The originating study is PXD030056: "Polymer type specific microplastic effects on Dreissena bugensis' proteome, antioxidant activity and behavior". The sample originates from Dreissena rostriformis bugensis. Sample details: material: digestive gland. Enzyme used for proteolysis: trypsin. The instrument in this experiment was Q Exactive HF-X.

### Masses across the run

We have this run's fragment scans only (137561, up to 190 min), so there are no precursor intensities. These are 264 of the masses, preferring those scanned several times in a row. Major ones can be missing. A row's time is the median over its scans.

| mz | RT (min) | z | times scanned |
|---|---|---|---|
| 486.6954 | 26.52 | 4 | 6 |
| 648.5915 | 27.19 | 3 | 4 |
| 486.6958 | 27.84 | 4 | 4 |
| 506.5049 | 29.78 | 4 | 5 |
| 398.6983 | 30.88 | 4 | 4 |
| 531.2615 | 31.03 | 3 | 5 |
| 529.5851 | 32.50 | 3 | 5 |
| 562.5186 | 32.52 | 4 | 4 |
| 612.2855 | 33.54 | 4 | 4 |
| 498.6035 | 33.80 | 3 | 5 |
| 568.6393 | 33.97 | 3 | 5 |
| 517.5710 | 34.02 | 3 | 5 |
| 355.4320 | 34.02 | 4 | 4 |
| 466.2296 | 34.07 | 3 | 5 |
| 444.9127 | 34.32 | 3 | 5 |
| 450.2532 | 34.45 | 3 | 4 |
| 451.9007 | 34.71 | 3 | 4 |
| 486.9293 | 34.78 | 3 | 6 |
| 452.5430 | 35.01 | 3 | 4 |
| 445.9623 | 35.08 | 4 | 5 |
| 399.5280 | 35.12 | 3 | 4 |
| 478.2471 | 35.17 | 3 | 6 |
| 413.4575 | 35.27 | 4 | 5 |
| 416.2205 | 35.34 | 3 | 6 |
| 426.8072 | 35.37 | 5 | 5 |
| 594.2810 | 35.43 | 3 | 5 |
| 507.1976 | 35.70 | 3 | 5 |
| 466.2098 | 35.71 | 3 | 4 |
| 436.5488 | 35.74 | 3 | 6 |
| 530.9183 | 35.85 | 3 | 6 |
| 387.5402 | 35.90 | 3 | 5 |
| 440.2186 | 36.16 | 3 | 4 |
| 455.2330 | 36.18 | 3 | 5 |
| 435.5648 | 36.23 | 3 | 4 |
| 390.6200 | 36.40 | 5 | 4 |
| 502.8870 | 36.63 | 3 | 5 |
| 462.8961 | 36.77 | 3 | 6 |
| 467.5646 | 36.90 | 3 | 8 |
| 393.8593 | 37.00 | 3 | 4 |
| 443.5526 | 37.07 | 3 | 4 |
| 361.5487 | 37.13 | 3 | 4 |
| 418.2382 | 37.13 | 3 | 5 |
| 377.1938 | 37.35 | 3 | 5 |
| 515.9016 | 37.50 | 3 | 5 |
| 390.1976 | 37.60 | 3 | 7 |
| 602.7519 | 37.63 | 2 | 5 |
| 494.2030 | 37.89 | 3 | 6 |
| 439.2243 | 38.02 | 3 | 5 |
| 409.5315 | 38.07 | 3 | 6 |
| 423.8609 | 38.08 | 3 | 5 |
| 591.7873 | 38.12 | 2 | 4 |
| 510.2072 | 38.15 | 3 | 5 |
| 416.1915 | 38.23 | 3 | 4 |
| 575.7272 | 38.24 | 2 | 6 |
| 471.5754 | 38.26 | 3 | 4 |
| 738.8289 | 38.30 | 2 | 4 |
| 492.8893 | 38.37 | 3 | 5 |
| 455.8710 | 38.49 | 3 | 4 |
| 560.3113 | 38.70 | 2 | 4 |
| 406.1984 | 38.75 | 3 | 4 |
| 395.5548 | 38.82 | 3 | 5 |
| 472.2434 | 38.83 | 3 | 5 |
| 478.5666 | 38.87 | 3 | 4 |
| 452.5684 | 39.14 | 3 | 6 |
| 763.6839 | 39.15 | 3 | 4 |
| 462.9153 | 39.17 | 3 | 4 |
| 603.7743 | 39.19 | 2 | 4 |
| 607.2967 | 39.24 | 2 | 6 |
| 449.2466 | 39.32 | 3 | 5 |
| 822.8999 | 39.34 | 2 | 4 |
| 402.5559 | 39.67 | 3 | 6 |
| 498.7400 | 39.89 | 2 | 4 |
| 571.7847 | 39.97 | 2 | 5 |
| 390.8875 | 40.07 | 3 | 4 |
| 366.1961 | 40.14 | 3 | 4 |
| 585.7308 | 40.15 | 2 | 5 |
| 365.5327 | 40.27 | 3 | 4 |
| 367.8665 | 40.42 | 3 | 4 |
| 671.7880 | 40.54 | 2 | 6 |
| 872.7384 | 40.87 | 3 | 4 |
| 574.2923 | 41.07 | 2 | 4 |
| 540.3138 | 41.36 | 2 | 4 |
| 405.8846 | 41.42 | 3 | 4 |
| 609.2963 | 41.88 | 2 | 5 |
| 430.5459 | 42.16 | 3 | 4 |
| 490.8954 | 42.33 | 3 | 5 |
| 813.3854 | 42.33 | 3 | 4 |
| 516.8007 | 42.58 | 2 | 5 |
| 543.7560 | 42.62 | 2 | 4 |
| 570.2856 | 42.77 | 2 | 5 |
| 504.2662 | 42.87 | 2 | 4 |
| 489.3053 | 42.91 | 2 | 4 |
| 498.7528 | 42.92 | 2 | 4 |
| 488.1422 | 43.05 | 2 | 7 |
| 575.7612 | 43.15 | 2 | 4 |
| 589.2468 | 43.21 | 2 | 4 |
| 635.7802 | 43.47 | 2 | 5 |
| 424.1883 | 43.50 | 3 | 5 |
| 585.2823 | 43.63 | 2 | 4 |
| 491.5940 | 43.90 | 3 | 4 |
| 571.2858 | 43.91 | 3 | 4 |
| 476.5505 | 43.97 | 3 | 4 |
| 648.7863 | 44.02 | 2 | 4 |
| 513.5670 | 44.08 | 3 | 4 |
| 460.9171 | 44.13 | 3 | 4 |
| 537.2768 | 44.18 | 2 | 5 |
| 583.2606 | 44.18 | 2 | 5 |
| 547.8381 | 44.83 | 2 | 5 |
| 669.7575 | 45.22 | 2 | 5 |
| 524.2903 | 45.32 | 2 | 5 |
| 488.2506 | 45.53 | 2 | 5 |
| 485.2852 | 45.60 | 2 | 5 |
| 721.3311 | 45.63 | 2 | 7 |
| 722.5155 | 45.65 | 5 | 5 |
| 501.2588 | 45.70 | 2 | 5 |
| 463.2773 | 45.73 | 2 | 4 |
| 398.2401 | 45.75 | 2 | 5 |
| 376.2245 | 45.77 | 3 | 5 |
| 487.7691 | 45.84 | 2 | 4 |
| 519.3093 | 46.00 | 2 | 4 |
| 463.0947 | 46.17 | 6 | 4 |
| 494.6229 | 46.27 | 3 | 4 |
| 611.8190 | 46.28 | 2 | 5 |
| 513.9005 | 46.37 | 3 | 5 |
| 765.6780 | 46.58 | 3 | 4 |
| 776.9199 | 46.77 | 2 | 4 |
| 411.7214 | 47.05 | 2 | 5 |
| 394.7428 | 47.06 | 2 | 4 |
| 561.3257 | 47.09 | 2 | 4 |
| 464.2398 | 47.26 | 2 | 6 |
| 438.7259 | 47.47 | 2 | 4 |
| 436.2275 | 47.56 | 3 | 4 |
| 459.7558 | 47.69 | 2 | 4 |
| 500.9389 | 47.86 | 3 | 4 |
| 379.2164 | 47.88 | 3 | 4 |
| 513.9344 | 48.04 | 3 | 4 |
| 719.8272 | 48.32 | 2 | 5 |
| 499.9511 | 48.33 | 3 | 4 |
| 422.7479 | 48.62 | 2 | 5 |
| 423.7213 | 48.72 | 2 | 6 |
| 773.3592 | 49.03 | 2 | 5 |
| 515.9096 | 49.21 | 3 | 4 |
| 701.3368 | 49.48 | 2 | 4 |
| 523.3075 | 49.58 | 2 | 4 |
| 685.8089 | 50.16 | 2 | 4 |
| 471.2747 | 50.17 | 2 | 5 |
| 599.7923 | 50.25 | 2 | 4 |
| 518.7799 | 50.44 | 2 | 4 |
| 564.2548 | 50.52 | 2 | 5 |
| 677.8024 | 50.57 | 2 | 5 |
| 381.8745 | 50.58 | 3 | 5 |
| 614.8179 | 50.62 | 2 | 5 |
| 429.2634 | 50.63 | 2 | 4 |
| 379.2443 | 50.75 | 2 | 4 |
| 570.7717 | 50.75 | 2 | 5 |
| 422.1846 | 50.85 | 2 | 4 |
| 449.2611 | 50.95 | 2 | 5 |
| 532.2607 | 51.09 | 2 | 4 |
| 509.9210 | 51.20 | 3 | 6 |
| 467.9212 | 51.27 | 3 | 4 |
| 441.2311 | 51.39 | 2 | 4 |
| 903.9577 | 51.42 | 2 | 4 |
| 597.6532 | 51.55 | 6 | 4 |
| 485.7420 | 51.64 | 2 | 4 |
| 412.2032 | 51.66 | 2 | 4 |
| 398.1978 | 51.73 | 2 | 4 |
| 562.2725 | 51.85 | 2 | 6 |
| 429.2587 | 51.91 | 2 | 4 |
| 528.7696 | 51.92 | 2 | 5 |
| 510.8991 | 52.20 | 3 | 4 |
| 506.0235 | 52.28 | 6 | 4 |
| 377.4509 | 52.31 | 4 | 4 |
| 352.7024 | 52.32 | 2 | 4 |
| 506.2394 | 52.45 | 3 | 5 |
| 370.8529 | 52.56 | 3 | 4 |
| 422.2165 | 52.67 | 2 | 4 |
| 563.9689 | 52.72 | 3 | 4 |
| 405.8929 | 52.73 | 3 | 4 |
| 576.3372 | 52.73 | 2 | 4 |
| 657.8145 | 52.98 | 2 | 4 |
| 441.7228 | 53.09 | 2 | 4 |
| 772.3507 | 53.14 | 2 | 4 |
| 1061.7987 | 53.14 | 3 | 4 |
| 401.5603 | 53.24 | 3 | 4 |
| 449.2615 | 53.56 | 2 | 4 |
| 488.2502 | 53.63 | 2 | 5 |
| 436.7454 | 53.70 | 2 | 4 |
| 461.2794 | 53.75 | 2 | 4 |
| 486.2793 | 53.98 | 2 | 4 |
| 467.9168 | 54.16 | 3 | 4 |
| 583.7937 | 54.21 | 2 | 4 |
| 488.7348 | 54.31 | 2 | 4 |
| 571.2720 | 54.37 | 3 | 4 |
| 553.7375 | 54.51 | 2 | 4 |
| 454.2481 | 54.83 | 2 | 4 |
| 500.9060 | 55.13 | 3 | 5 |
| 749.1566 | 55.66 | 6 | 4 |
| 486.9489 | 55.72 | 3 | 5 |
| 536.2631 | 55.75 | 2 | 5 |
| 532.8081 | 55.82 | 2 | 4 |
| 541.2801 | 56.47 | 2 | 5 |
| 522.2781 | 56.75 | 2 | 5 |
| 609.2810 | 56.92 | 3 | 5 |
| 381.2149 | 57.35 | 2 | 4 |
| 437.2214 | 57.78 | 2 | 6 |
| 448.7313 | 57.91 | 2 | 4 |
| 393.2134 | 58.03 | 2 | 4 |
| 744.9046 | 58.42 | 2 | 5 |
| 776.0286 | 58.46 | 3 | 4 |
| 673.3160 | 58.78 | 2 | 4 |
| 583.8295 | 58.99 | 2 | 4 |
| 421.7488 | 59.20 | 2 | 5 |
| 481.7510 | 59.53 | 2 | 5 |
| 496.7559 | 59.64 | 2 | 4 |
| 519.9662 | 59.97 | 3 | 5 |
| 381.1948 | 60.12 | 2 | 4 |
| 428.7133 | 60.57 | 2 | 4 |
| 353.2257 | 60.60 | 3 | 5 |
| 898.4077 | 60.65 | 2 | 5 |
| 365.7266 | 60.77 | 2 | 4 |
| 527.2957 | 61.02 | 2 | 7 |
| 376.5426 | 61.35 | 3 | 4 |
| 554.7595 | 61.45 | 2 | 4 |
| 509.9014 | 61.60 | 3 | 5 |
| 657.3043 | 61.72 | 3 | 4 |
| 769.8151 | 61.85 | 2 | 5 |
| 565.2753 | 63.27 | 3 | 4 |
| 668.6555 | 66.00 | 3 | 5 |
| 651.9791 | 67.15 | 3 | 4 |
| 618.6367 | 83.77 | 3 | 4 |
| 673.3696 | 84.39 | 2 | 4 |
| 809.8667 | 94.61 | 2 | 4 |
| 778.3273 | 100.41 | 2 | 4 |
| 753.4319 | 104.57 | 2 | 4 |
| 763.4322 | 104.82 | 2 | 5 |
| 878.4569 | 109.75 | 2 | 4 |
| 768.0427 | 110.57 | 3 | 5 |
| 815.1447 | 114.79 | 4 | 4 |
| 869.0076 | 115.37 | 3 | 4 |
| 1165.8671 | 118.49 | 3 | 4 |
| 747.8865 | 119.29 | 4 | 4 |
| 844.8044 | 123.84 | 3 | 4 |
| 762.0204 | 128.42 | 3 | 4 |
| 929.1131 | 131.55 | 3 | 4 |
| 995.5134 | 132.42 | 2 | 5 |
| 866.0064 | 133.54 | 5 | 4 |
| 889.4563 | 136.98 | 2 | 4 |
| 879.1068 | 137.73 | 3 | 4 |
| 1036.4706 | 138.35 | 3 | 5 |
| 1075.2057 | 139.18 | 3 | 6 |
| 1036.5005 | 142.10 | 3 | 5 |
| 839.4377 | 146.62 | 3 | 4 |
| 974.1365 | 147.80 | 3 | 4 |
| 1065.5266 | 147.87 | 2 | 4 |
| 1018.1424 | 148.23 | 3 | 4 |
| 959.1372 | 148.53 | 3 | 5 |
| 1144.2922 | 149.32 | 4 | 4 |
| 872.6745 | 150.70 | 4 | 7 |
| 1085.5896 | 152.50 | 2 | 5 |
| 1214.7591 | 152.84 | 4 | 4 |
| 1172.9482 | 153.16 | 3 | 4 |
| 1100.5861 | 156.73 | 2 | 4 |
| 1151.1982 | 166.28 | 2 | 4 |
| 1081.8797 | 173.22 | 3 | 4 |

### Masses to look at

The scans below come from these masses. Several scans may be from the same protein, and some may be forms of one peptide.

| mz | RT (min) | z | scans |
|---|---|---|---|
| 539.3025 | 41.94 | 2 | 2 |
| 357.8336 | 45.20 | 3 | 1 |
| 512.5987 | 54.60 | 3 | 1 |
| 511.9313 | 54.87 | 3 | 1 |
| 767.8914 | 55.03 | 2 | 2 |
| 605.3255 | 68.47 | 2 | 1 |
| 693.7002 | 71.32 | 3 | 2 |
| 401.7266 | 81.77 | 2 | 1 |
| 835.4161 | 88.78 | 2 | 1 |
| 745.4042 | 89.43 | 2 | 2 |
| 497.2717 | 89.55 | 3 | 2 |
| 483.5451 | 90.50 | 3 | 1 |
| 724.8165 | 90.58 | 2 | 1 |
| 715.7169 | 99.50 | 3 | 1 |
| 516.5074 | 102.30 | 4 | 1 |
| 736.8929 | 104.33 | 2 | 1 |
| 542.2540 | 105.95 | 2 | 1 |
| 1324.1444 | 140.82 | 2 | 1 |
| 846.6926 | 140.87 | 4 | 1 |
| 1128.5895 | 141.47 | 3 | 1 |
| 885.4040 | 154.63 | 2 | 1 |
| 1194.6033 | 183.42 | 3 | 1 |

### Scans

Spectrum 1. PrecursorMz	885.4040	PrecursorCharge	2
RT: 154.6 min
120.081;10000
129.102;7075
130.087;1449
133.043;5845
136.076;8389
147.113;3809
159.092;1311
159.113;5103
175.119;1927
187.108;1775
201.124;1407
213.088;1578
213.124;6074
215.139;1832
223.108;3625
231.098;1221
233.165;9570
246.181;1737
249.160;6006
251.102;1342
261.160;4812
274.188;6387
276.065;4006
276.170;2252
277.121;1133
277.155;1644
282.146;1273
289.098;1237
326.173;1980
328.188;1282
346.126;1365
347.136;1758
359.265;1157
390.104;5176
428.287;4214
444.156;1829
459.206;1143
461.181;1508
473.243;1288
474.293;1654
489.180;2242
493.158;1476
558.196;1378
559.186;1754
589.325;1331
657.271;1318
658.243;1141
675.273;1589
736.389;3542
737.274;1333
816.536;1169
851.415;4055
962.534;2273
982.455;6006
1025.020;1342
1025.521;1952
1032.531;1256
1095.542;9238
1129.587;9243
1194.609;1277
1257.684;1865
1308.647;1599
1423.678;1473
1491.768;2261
Interpreted peaks: y1 at 147.113 | y2 at 246.181 | y3 at 359.265 | y4 at 474.293 | y5 at 589.325 | y6 at 736.389 | y7 at 851.415 | y8 at 982.455 | y9 at 1095.542 | y10 at 1194.609 | y11 at 1308.647 | y12 at 1423.678 | b2 at 187.108 | b3 at 347.136 | b6 at 675.273 | y1-H2O at 129.102 | y1-NH3 at 130.087 | b4-H2O at 444.156 | b5-H2O at 558.196 | b5-NH3 at 559.186 | b6-H2O at 657.271 | b6-NH3 at 658.243 | a2 at 159.113 | internal DLV at 328.188 | internal VC[Carbamidomethyl]DN at 489.180 | internal DFDD at 493.158 | imm F at 120.081 | imm C(cam) at 133.043
Suggested sequence: SVC[Carbamidomethyl]DNVLMDFDDLVK, 0.99

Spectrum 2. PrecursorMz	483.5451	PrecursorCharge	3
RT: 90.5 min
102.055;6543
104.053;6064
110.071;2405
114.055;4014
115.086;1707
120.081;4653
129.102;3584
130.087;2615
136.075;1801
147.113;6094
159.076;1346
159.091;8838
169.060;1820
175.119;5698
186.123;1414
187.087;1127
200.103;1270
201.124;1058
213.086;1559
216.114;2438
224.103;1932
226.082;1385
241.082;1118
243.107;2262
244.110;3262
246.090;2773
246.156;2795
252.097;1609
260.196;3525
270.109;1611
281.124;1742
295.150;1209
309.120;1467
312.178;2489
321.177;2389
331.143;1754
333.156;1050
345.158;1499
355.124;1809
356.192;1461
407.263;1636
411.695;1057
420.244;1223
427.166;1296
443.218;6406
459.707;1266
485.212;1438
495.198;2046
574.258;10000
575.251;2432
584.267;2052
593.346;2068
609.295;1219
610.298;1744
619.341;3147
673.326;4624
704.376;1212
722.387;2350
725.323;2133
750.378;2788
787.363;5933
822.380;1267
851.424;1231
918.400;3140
Interpreted peaks: y1 at 175.119 | y2 at 312.178 | y3 at 443.218 | y4 at 574.258 | y5 at 673.326 | y6 at 787.363 | y7 at 918.400 | y7^2+ at 459.707 | y2-NH3 at 295.150 | b2-H2O at 169.060 | b3-H2O at 270.109 | a1 at 102.055 | a2 at 159.076 | internal GW-CO at 216.114 | internal GW at 244.110 | internal MN at 246.090 | internal TGW at 345.158 | imm M at 104.053 | imm H at 110.071 | imm W at 159.091
Suggested sequence: EGTGWMNVMMHR, 0.99

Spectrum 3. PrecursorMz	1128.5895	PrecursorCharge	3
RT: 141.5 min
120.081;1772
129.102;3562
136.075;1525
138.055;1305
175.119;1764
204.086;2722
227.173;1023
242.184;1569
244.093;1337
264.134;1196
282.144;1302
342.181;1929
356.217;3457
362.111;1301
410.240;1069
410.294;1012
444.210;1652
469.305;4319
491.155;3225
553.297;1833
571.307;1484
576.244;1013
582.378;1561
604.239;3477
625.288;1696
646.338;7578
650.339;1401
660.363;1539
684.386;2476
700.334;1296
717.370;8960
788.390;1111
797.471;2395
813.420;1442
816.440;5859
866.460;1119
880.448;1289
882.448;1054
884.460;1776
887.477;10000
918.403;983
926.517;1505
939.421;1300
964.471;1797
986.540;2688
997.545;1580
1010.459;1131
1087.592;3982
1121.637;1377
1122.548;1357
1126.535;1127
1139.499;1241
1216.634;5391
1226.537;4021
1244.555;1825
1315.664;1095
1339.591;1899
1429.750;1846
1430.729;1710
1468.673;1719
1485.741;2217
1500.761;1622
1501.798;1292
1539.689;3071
Interpreted peaks: y1 at 175.119 | y5 at 646.338 | y6 at 717.370 | y7 at 816.440 | y8 at 887.477 | y9 at 986.540 | y10 at 1087.592 | y11 at 1216.634 | y13 at 1429.750 | y14 at 1500.761 | b2 at 242.184 | b8 at 866.460 | b11 at 1121.637 | b14 at 1485.741 | y6-NH3 at 700.334 | internal PPF at 342.181 | internal NVET at 444.210 | imm F at 120.081
Suggested sequence: LKPPFPADVGVFGC[Carbamidomethyl]PTTVANVETVAVAPTIC[Carbamidomethyl]R, 0.90

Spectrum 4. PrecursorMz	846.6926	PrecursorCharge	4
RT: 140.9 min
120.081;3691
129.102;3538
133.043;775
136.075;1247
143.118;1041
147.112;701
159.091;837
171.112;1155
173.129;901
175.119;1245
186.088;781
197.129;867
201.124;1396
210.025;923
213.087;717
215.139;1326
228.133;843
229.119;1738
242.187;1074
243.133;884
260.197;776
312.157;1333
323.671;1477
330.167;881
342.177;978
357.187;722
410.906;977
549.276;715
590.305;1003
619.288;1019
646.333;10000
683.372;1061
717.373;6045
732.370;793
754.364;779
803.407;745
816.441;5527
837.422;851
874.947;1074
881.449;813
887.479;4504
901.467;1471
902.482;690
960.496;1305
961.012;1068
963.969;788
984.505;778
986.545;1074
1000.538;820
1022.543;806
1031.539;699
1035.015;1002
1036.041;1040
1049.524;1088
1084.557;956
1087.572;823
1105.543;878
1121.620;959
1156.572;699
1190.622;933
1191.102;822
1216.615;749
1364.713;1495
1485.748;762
The same neutral mass as scan 3, at another charge. The peaks in common include scan 3's y1, y5, y6, y7, y8, y9, y10 and y11.
Interpreted peaks: y1 at 175.119 | y4 at 549.276 | y5 at 646.333 | y5^2+ at 323.671 | y6 at 717.373 | y7 at 816.441 | y8 at 887.479 | y9 at 986.545 | y10 at 1087.572 | y11 at 1216.615 | y17^2+ at 901.467 | b2 at 242.187 | b11 at 1121.620 | b14 at 1485.748 | b20^2+ at 1035.015 | b21^2+ at 1084.557 | y20-H2O^2+ at 1049.524 | b23-H2O^2+ at 1190.622 | b23-NH3^2+ at 1191.102 | internal VA-CO at 143.118 | internal VA at 171.112 | internal TV-CO at 173.129 | internal AN at 186.088 | internal TI-H2O at 197.129 | internal TV at 201.124 | internal TI at 215.139 | internal VE at 229.119 | internal VET-H2O at 312.157 | internal VET at 330.167 | internal PPF at 342.177 | imm F at 120.081 | imm C(cam) at 133.043
Suggested sequence: LKPPFPADVGVFGC[Carbamidomethyl]PTTVANVETVAVAPTIC[Carbamidomethyl]R, 0.90

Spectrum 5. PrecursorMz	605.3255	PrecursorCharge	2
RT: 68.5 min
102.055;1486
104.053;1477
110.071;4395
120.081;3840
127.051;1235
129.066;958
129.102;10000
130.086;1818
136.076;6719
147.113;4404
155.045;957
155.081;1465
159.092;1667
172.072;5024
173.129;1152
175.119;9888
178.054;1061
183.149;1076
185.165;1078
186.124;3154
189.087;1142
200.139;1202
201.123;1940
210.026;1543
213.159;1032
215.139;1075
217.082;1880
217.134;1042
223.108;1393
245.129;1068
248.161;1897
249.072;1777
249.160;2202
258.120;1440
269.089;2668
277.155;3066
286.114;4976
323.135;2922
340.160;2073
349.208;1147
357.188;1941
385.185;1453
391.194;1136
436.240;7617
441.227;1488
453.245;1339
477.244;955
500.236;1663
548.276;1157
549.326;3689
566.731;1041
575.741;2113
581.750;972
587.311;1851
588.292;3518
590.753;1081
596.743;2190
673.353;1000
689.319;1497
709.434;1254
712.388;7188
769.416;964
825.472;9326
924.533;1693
Interpreted peaks: y1 at 147.113 | y2 at 248.161 | y3 at 349.208 | y4 at 436.240 | y5 at 549.326 | y6 at 712.388 | y7 at 825.472 | y8 at 924.533 | b2 at 172.072 | b3 at 286.114 | b4 at 385.185 | y1-H2O at 129.102 | y1-NH3 at 130.086 | b2-NH3 at 155.045 | b3-NH3 at 269.089 | a3 at 258.120 | a4 at 357.188 | imm Y at 136.076
Suggested sequence: GNNVLYISTTK, 0.99

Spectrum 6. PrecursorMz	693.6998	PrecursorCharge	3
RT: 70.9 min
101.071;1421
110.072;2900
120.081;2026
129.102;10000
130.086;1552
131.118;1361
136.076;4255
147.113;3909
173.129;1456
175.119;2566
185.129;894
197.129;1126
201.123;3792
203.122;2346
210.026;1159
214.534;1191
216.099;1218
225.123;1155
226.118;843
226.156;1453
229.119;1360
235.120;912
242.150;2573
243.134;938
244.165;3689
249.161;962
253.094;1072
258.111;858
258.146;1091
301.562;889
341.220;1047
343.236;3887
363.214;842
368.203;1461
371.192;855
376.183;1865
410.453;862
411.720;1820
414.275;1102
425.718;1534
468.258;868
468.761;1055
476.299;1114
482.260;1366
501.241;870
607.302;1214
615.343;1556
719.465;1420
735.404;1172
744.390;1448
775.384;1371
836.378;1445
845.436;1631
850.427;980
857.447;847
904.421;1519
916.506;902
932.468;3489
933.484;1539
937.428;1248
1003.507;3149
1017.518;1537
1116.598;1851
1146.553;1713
Interpreted peaks: y1 at 147.113 | y3 at 343.236 | y4 at 414.275 | y6 at 615.343 | y7 at 744.390 | y8 at 845.436 | y9 at 932.468 | y10 at 1003.507 | y11 at 1116.598 | b2 at 229.119 | b6^2+ at 376.183 | b7 at 850.427 | b7^2+ at 425.718 | b8^2+ at 482.260 | y1-H2O at 129.102 | y1-NH3 at 130.086 | y5-H2O^2+ at 242.150 | a2 at 201.123 | internal KPH at 363.214 | internal LKPH at 476.299 | internal PHC[Carbamidomethyl]VL at 607.302 | imm H at 110.072
Suggested sequence: DLKPHC[Carbamidomethyl]VLLASTENSAPVK, 0.99

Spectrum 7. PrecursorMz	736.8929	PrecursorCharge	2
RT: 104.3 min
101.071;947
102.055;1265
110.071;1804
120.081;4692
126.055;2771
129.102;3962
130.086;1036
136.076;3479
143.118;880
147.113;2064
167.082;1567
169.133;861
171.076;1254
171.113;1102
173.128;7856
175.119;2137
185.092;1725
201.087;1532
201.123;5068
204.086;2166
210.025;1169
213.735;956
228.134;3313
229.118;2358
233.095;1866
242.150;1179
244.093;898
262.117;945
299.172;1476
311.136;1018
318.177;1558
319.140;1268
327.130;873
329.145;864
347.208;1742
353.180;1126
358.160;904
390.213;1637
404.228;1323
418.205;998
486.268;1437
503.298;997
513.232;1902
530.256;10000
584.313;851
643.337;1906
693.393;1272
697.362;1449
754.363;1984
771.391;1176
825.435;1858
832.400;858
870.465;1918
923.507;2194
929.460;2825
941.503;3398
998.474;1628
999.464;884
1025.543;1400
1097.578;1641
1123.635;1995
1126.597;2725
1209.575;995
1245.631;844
Interpreted peaks: y1 at 147.113 | y3 at 318.177 | y5 at 530.256 | y6 at 643.337 | y7 at 771.391 | y8 at 870.465 | y9 at 941.503 | b2 at 171.113 | b3 at 228.134 | y1-H2O at 129.102 | y1-NH3 at 130.086 | y5-NH3 at 513.232 | y7-NH3 at 754.363 | b7-H2O at 584.313 | a2 at 143.118 | internal GGF at 262.117 | internal AVQ at 299.172 | internal GGFG at 319.140 | internal PDN at 327.130 | imm Q at 101.071 | imm F at 120.081
Suggested sequence: LGGFGVAVQLPDNGK isolated at M+1, 0.90

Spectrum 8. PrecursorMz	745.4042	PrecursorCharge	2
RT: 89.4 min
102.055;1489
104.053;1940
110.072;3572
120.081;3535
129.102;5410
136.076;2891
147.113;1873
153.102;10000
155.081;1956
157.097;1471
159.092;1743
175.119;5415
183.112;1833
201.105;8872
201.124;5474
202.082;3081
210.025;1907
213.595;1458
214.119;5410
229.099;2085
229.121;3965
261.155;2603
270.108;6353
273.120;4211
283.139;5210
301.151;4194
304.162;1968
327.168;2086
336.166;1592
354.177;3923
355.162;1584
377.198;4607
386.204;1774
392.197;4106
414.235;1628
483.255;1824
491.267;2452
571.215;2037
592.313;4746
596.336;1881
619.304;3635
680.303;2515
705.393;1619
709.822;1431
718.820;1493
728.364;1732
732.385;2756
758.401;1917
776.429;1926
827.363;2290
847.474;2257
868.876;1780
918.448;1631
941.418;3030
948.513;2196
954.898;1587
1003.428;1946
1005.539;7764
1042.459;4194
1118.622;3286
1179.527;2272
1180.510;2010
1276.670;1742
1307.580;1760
Interpreted peaks: y1 at 147.113 | y2 at 261.155 | y3 at 392.197 | y4 at 491.267 | y5 at 592.313 | y6 at 705.393 | y7 at 776.429 | y8 at 847.474 | y9 at 948.513 | y10 at 1005.539 | y11 at 1118.622 | y13 at 1276.670 | b2 at 214.119 | b3 at 301.151 | y1-H2O at 129.102 | b3-H2O at 283.139 | b4-H2O at 354.177 | b4-NH3 at 355.162 | internal NSA at 273.120 | internal NSAL at 386.204 | imm M at 104.053
Suggested sequence: VNSALGTAAITVMNK, 0.99

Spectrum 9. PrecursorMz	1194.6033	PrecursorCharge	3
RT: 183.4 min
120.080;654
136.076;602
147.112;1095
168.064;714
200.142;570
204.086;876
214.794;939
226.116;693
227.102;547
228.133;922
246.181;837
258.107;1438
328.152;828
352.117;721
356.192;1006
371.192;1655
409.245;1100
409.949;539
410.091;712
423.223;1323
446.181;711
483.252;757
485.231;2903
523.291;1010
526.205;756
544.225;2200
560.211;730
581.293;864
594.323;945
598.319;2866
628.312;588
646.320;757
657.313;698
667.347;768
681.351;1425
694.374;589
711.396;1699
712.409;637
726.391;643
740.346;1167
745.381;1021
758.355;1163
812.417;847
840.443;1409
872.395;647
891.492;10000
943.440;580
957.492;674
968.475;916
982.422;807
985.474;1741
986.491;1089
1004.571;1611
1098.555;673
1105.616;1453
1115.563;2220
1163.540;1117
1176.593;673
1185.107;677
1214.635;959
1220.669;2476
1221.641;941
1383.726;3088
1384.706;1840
Interpreted peaks: y1 at 147.112 | y2 at 246.181 | y3 at 409.245 | y4 at 523.291 | y5 at 594.323 | y6 at 681.351 | y8 at 891.492 | y9 at 1004.571 | y10 at 1105.616 | y11 at 1220.669 | y12 at 1383.726 | b2 at 228.133 | b3 at 356.192 | b4 at 485.231 | b5 at 598.319 | b6 at 711.396 | b7 at 840.443 | b9 at 1115.563 | b10 at 1214.635 | b5-NH3 at 581.293 | b6-NH3 at 694.374 | b9-NH3 at 1098.555 | a2 at 200.142 | internal PE at 227.102 | internal QE at 258.107 | internal PET at 328.152 | internal LQE at 371.192 | internal PLSAN at 483.252 | internal PETTD at 544.225 | internal PLSANY at 646.320 | imm F at 120.080 | imm Y at 136.076
Suggested sequence: NLQEIIEQFVPETTDLTNLYDTLPLSANYVK, 0.90

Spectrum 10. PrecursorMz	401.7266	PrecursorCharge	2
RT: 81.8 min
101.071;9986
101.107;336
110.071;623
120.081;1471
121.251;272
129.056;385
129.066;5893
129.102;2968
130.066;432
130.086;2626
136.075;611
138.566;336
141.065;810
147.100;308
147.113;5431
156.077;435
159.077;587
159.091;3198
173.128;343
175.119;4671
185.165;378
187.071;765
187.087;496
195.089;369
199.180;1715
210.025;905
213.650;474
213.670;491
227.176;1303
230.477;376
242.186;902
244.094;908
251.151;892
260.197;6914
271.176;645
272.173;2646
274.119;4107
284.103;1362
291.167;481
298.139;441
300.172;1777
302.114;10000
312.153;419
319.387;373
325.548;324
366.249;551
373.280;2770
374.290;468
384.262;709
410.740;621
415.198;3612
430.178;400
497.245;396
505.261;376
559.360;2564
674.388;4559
Interpreted peaks: y1 at 147.113 | y2 at 260.197 | y3 at 373.280 | y4 at 559.360 | y5 at 674.388 | b2 at 129.066 | b3 at 244.094 | y1-H2O at 129.102 | y1-NH3 at 130.086 | y2-H2O at 242.186 | a2 at 101.071 | internal AD-CO at 159.077 | internal AD at 187.071 | internal IL-CO at 199.180 | internal IL at 227.176 | internal WI-CO at 272.173 | internal DW-CO at 274.119 | internal WI at 300.172 | internal DW at 302.114 | internal DWI at 415.198 | imm K at 101.107 | imm W at 159.091
Suggested sequence: GADWILK, 0.99

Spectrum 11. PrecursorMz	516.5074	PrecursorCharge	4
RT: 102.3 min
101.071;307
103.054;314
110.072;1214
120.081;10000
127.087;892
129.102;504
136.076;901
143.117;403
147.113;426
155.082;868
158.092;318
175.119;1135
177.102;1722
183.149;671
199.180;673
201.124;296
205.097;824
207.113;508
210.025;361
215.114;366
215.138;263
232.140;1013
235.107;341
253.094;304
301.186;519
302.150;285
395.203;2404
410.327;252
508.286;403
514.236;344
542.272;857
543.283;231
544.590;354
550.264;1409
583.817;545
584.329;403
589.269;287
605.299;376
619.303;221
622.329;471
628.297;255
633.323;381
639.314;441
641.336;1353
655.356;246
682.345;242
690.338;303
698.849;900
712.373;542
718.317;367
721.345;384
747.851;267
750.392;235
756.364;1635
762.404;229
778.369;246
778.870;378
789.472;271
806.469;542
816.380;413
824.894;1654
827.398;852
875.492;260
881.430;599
Interpreted peaks: y1 at 175.119 | y2 at 232.140 | y3 at 395.203 | y4 at 508.286 | y5 at 622.329 | y6 at 750.392 | y9^2+ at 583.817 | y10^2+ at 641.336 | y11^2+ at 698.849 | y12^2+ at 756.364 | y13^2+ at 824.894 | y13^3+ at 550.264 | y14^2+ at 881.430 | y16^3+ at 639.314 | b2 at 205.097 | b3 at 302.150 | b12^2+ at 721.345 | b13^2+ at 778.369 | y1-NH3 at 158.092 | y2-NH3 at 215.114 | y5-NH3 at 605.299 | y11-NH3^2+ at 690.338 | y12-NH3^2+ at 747.851 | y13-NH3^2+ at 816.380 | a2 at 177.102 | internal GP-CO at 127.087 | internal GP at 155.082 | internal HD at 253.094 | imm Q at 101.071 | imm H at 110.072 | imm F at 120.081 | imm Y at 136.076 | b13^2+ iso1 at 778.870
Suggested sequence: FGPLHDDDRIFQNLYGR, 0.99

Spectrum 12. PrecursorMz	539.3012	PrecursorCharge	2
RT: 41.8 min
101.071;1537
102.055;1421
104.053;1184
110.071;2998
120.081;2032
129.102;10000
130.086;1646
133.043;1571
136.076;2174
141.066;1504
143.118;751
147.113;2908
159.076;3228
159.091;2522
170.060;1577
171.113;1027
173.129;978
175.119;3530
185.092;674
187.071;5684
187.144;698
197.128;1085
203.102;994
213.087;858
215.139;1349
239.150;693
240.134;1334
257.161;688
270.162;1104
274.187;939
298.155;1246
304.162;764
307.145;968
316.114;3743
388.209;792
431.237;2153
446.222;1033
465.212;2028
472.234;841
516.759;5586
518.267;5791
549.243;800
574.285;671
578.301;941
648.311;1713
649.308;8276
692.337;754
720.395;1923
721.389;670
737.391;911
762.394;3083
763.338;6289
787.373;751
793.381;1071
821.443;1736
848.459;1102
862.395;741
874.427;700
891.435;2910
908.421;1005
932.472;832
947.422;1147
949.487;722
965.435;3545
Interpreted peaks: y1 at 147.113 | y6 at 720.395 | y7 at 821.443 | y8 at 949.487 | b2 at 257.161 | y1-H2O at 129.102 | y1-NH3 at 130.086 | y8-NH3 at 932.472 | b2-H2O at 239.150 | b2-NH3 at 240.134 | imm Q at 101.071 | imm E at 102.055 | imm F at 120.081
Suggested sequence: KQTPSEFLK, 0.90
Likely co-fragmented peptide: GEEIMSGAQR, charge 2, m/z 539.25; its peaks: y1 at 175.119 | b2 at 187.071 | b3 at 316.114 | y4 at 431.237 | y5 at 518.267 | y6 at 649.308 | y7 at 762.394 | y8 at 891.435

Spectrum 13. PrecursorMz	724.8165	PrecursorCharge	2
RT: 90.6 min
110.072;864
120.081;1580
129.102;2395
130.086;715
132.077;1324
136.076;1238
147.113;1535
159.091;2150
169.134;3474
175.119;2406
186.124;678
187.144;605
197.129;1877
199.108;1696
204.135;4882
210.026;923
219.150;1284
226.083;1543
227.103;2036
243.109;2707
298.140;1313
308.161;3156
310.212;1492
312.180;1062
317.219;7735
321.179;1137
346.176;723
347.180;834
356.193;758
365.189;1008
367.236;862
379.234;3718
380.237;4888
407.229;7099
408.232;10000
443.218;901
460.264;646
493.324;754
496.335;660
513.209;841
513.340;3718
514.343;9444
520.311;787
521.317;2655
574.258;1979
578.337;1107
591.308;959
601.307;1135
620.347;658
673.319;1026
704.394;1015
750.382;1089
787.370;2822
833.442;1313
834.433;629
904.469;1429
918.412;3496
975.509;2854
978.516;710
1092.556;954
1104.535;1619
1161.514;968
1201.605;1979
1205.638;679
The same neutral mass as scan 2, at another charge and at about the same time. Recurring here: that scan's y1, y2, y3, y4, y6 and y7.
Interpreted peaks: y1 at 175.119 | y2 at 312.180 | y3 at 443.218 | y4 at 574.258 | y6 at 787.370 | y7 at 918.412 | y9 at 1161.514 | b5-H2O at 513.209 | imm H at 110.072 | imm W at 159.091
Suggested sequence: EGTGWMNVMMHR, 0.90

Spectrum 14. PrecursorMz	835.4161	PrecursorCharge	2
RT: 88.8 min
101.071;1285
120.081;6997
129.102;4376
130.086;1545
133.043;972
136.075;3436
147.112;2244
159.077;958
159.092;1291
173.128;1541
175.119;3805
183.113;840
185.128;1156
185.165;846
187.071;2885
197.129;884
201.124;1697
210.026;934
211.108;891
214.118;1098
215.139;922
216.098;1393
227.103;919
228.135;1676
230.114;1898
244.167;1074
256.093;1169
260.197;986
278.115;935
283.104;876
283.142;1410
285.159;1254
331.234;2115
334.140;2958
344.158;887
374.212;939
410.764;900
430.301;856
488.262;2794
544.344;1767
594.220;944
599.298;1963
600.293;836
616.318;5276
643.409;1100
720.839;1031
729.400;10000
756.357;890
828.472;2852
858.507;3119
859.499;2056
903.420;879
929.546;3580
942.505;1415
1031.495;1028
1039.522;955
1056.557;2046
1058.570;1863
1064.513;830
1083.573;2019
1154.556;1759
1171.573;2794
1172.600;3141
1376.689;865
Interpreted peaks: y1 at 147.112 | y2 at 260.197 | y3 at 331.234 | y4 at 430.301 | y5 at 544.344 | y6 at 643.409 | y8 at 858.507 | y9 at 929.546 | y10 at 1058.570 | b2 at 187.071 | b3 at 334.140 | y1-H2O at 129.102 | y1-NH3 at 130.086 | b5-NH3 at 594.220 | a2 at 159.077 | imm Q at 101.071 | imm F at 120.081 | imm Y at 136.075
Suggested sequence: GEFYNEASQVNVAIK isolated at M+1, 0.99

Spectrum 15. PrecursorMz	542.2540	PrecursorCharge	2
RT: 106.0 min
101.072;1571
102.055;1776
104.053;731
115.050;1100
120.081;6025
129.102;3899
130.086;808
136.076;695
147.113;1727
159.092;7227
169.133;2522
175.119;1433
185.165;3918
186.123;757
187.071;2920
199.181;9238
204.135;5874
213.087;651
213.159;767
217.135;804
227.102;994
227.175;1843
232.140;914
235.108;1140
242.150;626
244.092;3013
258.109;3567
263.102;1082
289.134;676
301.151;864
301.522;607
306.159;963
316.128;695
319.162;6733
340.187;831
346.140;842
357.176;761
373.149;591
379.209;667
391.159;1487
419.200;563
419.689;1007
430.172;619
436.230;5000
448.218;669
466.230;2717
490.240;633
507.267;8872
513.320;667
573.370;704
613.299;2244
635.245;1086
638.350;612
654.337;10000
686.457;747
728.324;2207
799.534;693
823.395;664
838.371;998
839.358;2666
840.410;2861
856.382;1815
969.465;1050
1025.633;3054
Interpreted peaks: y1 at 175.119 | y2 at 232.140 | y3 at 379.209 | y4 at 436.230 | y5 at 507.267 | y6 at 654.337 | y7 at 840.410 | y8 at 969.465 | b2 at 115.050 | b3 at 244.092 | b4 at 430.172 | y4-NH3 at 419.200 | y5-NH3 at 490.240 | y6-NH3^2+ at 319.162 | y7-NH3 at 823.395 | internal GE at 187.071 | internal EW at 316.128 | internal GEW at 373.149 | imm E at 102.055 | imm F at 120.081 | imm W at 159.092
Suggested sequence: GGEWFAGFGR, 0.99

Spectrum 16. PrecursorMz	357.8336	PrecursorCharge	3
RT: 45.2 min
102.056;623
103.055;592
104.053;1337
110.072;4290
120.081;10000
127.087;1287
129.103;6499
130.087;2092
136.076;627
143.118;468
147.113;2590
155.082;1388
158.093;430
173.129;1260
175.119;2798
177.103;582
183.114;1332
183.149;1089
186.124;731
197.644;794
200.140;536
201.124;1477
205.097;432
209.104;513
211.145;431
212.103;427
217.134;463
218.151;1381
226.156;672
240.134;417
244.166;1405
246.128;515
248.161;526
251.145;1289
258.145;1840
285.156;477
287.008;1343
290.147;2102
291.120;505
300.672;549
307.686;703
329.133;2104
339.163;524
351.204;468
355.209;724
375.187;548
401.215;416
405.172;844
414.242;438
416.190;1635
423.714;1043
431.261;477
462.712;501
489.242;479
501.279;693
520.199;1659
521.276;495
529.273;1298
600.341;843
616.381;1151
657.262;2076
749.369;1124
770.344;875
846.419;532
Relative to scan 11, the neutral mass is about 991.52 Da lighter. Shared peaks include that scan's b2 and y1. Shifted by that mass, divided by the ion's charge: scan 11's y13^2+ to 329.133 (y5^2+ here).
Interpreted peaks: y1 at 175.119 | y2 at 290.147 | y3 at 405.172 | y4 at 520.199 | y5 at 657.262 | y5^2+ at 329.133 | y6 at 770.344 | y8^2+ at 462.712 | b2 at 205.097 | y1-NH3 at 158.093 | a2 at 177.103 | imm H at 110.072 | imm F at 120.081
Suggested sequence: FGPLHDDDR, 0.99

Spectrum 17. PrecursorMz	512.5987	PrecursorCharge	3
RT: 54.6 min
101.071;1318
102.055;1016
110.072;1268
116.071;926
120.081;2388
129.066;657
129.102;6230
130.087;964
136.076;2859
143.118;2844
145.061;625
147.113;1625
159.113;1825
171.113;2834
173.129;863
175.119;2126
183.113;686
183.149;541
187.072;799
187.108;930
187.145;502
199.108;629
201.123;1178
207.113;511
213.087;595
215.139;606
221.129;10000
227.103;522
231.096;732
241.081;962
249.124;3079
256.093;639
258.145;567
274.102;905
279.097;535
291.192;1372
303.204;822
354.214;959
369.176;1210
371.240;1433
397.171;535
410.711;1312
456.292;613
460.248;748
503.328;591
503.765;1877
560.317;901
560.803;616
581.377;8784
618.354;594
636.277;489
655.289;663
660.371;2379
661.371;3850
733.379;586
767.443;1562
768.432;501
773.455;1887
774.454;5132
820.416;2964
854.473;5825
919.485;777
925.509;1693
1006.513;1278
Interpreted peaks: y1 at 175.119 | y4 at 503.328 | y5 at 618.354 | y6 at 733.379 | y7 at 820.416 | y7^2+ at 410.711 | y8 at 919.485 | y8^2+ at 460.248 | y9 at 1006.513 | y9^2+ at 503.765 | b2-H2O at 241.081 | b4-H2O at 397.171 | a1 at 102.055 | a2 at 231.096
Suggested sequence: EEGVISVSDDKTVR isolated at M+2, 0.99

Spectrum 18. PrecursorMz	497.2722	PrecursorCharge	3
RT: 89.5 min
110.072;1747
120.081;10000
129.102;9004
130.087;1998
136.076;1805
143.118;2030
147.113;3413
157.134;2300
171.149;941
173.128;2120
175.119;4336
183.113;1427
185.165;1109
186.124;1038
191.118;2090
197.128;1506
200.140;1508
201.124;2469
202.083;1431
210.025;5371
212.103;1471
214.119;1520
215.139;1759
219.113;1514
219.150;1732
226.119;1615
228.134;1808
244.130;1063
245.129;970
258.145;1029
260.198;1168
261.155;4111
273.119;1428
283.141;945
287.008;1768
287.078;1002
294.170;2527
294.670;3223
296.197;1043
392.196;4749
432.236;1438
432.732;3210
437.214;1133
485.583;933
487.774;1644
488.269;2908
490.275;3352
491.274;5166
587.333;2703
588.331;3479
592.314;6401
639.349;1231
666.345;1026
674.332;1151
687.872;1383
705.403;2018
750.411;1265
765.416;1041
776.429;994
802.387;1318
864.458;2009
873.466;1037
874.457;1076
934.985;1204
Same neutral mass as scan 8, in a different charge state and at about the same time. Recurring here: scan 8's b2, y1, y2, y3, y5, y6 and y7.
Interpreted peaks: y1 at 147.113 | y2 at 261.155 | y3 at 392.196 | y5 at 592.314 | y6 at 705.403 | y7 at 776.429 | b2 at 214.119 | y1-H2O at 129.102 | y1-NH3 at 130.087 | y2-NH3 at 244.130 | b3-H2O at 283.141 | a2 at 186.124 | internal NSA at 273.119
Suggested sequence: VNSALGTAAITVMNK, 0.99

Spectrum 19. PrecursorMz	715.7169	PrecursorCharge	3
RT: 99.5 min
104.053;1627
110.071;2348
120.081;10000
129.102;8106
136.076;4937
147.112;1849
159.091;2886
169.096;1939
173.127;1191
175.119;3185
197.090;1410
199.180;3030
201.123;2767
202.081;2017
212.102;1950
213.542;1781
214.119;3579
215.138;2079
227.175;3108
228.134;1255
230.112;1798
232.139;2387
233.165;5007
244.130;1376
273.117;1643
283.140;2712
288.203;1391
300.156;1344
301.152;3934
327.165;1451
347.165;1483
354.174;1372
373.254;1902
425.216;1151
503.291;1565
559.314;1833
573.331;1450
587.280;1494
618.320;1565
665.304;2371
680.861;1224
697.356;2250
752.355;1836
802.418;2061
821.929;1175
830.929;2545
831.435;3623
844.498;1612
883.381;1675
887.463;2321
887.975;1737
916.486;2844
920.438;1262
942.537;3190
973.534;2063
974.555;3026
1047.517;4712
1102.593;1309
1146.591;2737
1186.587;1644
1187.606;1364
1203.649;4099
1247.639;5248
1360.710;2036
Compared with scan 18, the neutral mass is about 655.33 Da heavier. Recurring here: scan 18's b2. Moved by the same mass: that scan's y2 to 916.486 (y8 here), y3 to 1047.517 (y9 here), y5 to 1247.639 (y11 here), y6 to 1360.710 (y12 here).
Interpreted peaks: y1 at 175.119 | y3 at 373.254 | y5 at 559.314 | y8 at 916.486 | y9 at 1047.517 | y10 at 1146.591 | y11 at 1247.639 | y12 at 1360.710 | y12^2+ at 680.861 | y15^2+ at 802.418 | y16^2+ at 830.929 | y17^2+ at 887.463 | b2 at 214.119 | b3 at 301.152 | y16-H2O^2+ at 821.929 | b2-NH3 at 197.090 | b3-H2O at 283.140 | b4-H2O at 354.174 | b8-NH3 at 697.356 | internal GTA-H2O at 212.102 | internal GTA at 230.112 | internal TAA at 244.130 | internal NSA at 273.117 | imm M at 104.053 | y16^2+ iso1 at 831.435
Suggested sequence: VNSALGTAAITVMNKDADVVR, 0.99

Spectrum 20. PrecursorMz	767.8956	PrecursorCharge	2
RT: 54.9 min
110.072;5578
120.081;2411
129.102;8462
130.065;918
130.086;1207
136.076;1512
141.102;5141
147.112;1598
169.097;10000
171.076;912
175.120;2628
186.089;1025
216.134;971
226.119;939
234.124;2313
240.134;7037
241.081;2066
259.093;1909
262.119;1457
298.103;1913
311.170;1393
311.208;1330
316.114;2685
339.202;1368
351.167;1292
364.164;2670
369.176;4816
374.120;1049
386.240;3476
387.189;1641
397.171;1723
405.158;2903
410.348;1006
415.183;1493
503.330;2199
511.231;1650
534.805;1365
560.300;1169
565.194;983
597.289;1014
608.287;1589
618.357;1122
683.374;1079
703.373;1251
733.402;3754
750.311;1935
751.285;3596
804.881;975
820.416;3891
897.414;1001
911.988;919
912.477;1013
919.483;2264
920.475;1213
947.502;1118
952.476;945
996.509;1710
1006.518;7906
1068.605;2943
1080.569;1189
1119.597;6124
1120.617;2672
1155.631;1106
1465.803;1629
Interpreted peaks: y1 at 175.120 | y4 at 503.330 | y5 at 618.357 | y7 at 820.416 | y8 at 919.483 | y9 at 1006.518 | y10 at 1119.597 | y10^2+ at 560.300 | b2 at 259.093 | b3 at 316.114 | b4 at 415.183 | b2-H2O at 241.081 | b3-H2O at 298.103 | b4-H2O at 397.171 | b6-H2O at 597.289 | a4 at 387.189
Suggested sequence: EEGVISVSDDKTVR isolated at M+1, 0.99

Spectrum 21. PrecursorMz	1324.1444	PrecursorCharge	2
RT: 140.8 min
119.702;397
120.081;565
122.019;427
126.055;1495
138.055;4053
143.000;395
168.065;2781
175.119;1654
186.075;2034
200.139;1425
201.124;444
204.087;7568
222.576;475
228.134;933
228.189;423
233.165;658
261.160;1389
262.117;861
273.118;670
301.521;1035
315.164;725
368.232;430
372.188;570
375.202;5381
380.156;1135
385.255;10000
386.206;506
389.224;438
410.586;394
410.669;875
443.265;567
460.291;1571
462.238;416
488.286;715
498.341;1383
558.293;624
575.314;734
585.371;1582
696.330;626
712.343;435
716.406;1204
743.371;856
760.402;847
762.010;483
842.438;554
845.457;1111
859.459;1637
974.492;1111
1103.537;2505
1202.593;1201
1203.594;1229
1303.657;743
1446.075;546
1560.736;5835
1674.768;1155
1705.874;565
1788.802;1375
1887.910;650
Interpreted peaks: y1 at 175.119 | y3 at 385.255 | y4 at 498.341 | y5 at 585.371 | y6 at 716.406 | y7 at 845.457 | y8 at 974.492 | y9 at 1103.537 | y10 at 1202.593 | y11 at 1303.657 | y13 at 1560.736 | y14 at 1674.768 | y15 at 1788.802 | y16 at 1887.910 | b2 at 261.160 | b3 at 375.202 | b4 at 488.286 | b5 at 575.314 | b7 at 760.402 | b8 at 859.459 | y3-NH3 at 368.232 | b5-NH3 at 558.293 | b7-NH3 at 743.371 | b8-NH3 at 842.438 | a2 at 233.165 | a4 at 460.291 | internal NI-CO at 200.139 | internal IS at 201.124 | internal NI at 228.134 | internal FN at 262.117 | internal SGQ at 273.118 | internal NIS at 315.164 | internal NISG at 372.188 | imm F at 120.081 | y10 iso1 at 1203.594
Suggested sequence: LFNISGQVNNPC[Carbamidomethyl]TVEEEMSIPLR, 0.99

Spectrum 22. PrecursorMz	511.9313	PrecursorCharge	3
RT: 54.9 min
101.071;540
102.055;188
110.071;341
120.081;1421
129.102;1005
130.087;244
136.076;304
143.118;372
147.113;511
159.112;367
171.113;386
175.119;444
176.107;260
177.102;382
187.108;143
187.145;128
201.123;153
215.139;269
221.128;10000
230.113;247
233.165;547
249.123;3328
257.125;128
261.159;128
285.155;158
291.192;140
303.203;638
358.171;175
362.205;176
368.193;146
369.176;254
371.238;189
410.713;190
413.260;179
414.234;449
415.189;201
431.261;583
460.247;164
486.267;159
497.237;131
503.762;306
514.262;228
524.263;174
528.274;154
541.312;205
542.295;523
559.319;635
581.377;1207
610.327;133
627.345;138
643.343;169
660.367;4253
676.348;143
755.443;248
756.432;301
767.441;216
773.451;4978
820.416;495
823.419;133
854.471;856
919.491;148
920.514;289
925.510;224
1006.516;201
Interpreted peaks: y1 at 175.119 | y7 at 820.416 | y7^2+ at 410.713 | y8 at 919.491 | y8^2+ at 460.247 | y9 at 1006.516 | y9^2+ at 503.762 | b4 at 415.189 | b5 at 528.274 | a1 at 102.055
Suggested sequence: EEGVISVSDDKTVR, 0.50 / VLSNEM[Oxidation]ALANTLNK, 0.05
Likely co-fragmented peptide: TFITQQGVK, charge 2, m/z 511.29; its peaks: y1 at 147.113 | b2 at 249.123 | y3 at 303.203 | b3 at 362.205 | y4 at 431.261 | y5 at 559.319 | y6 at 660.367 | y7 at 773.451

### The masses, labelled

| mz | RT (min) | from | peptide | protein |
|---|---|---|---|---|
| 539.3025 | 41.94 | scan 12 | KQTPSEFLK | U6 snRNA-associated Sm-like protein LSm6 (A0A9D4KJY5) |
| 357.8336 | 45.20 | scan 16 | FGPLHDDDR | NADH dehydrogenase [ubiquinone] flavoprotein 1, mitochondrial (A0A9D4BZA5) |
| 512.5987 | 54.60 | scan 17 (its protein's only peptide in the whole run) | EEGVISVSDDKTVR isolated at M+2 | WD repeat and FYVE domain-containing protein 2 (A0A9D4JC19) (rests on one peptide) |
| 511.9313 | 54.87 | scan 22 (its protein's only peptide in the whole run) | EEGVISVSDDKTVR (only a guess) | WD repeat and FYVE domain-containing protein 2 (A0A9D4JC19), if the peptide is right (rests on one peptide) |
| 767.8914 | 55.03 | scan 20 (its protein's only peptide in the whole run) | EEGVISVSDDKTVR isolated at M+1 | WD repeat and FYVE domain-containing protein 2 (A0A9D4JC19) (rests on one peptide) |
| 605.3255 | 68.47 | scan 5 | GNNVLYISTTK | U6 snRNA-associated Sm-like protein LSm6 (A0A9D4KJY5) |
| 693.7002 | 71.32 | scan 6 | DLKPHC[Carbamidomethyl]VLLASTENSAPVK | Protein kinase domain-containing protein (A0A9D4G3C2) |
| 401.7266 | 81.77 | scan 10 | GADWILK | NADH dehydrogenase [ubiquinone] flavoprotein 1, mitochondrial (A0A9D4BZA5) |
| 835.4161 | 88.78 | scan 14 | GEFYNEASQVNVAIK isolated at M+1 | NADH dehydrogenase [ubiquinone] flavoprotein 1, mitochondrial (A0A9D4BZA5) |
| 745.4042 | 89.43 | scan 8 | VNSALGTAAITVMNK | NADH dehydrogenase [ubiquinone] flavoprotein 1, mitochondrial (A0A9D4BZA5) |
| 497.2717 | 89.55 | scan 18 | VNSALGTAAITVMNK | NADH dehydrogenase [ubiquinone] flavoprotein 1, mitochondrial (A0A9D4BZA5) |
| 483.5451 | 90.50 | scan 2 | EGTGWMNVMMHR | NADH dehydrogenase [ubiquinone] flavoprotein 1, mitochondrial (A0A9D4BZA5) |
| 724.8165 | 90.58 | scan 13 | EGTGWMNVMMHR | NADH dehydrogenase [ubiquinone] flavoprotein 1, mitochondrial (A0A9D4BZA5) |
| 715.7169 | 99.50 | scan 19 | VNSALGTAAITVMNKDADVVR | NADH dehydrogenase [ubiquinone] flavoprotein 1, mitochondrial (A0A9D4BZA5) |
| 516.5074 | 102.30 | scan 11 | FGPLHDDDRIFQNLYGR | NADH dehydrogenase [ubiquinone] flavoprotein 1, mitochondrial (A0A9D4BZA5) |
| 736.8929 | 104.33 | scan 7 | LGGFGVAVQLPDNGK isolated at M+1 | Protein kinase domain-containing protein (A0A9D4G3C2) |
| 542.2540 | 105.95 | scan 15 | GGEWFAGFGR | NADH dehydrogenase [ubiquinone] flavoprotein 1, mitochondrial (A0A9D4BZA5) |
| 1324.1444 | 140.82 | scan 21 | LFNISGQVNNPC[Carbamidomethyl]TVEEEMSIPLR | NADH dehydrogenase [ubiquinone] flavoprotein 1, mitochondrial (A0A9D4BZA5) |
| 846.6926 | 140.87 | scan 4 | LKPPFPADVGVFGC[Carbamidomethyl]PTTVANVETVAVAPTIC[Carbamidomethyl]R | NADH dehydrogenase [ubiquinone] flavoprotein 1, mitochondrial (A0A9D4BZA5) |
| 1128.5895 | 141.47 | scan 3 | LKPPFPADVGVFGC[Carbamidomethyl]PTTVANVETVAVAPTIC[Carbamidomethyl]R | NADH dehydrogenase [ubiquinone] flavoprotein 1, mitochondrial (A0A9D4BZA5) |
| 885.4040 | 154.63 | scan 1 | SVC[Carbamidomethyl]DNVLMDFDDLVK | NADH dehydrogenase [ubiquinone] flavoprotein 1, mitochondrial (A0A9D4BZA5) |
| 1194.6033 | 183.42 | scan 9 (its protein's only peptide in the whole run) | NLQEIIEQFVPETTDLTNLYDTLPLSANYVK | T-complex-associated testis-expressed protein 1 (A0A9D4L9Y8) (rests on one peptide) |

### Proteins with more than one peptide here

- Scans 1, 2, 3, 4, 8, 10, 11, 13, 14, 15, 16, 18, 19 and 21: 11 peptides of NADH dehydrogenase [ubiquinone] flavoprotein 1, mitochondrial (DPMN_073525, A0A9D4BZA5, Dreissena polymorpha). These scans cover residues 3-19, 43-49, 132-146, 197-228, 230-239, 247-269, 302-337 and 359-370 of its 432 residues.
- Scans 5 and 12: 2 peptides of U6 snRNA-associated Sm-like protein LSm6 (DPMN_114666, A0A9D4KJY5, Dreissena polymorpha). These scans cover residues 22-30 and 84-94 of its 97 residues.
- Scans 6 and 7: 2 peptides of Protein kinase domain-containing protein (DPMN_136173, A0A9D4G3C2, Dreissena polymorpha). These scans cover residues 121-154 of its 409 residues.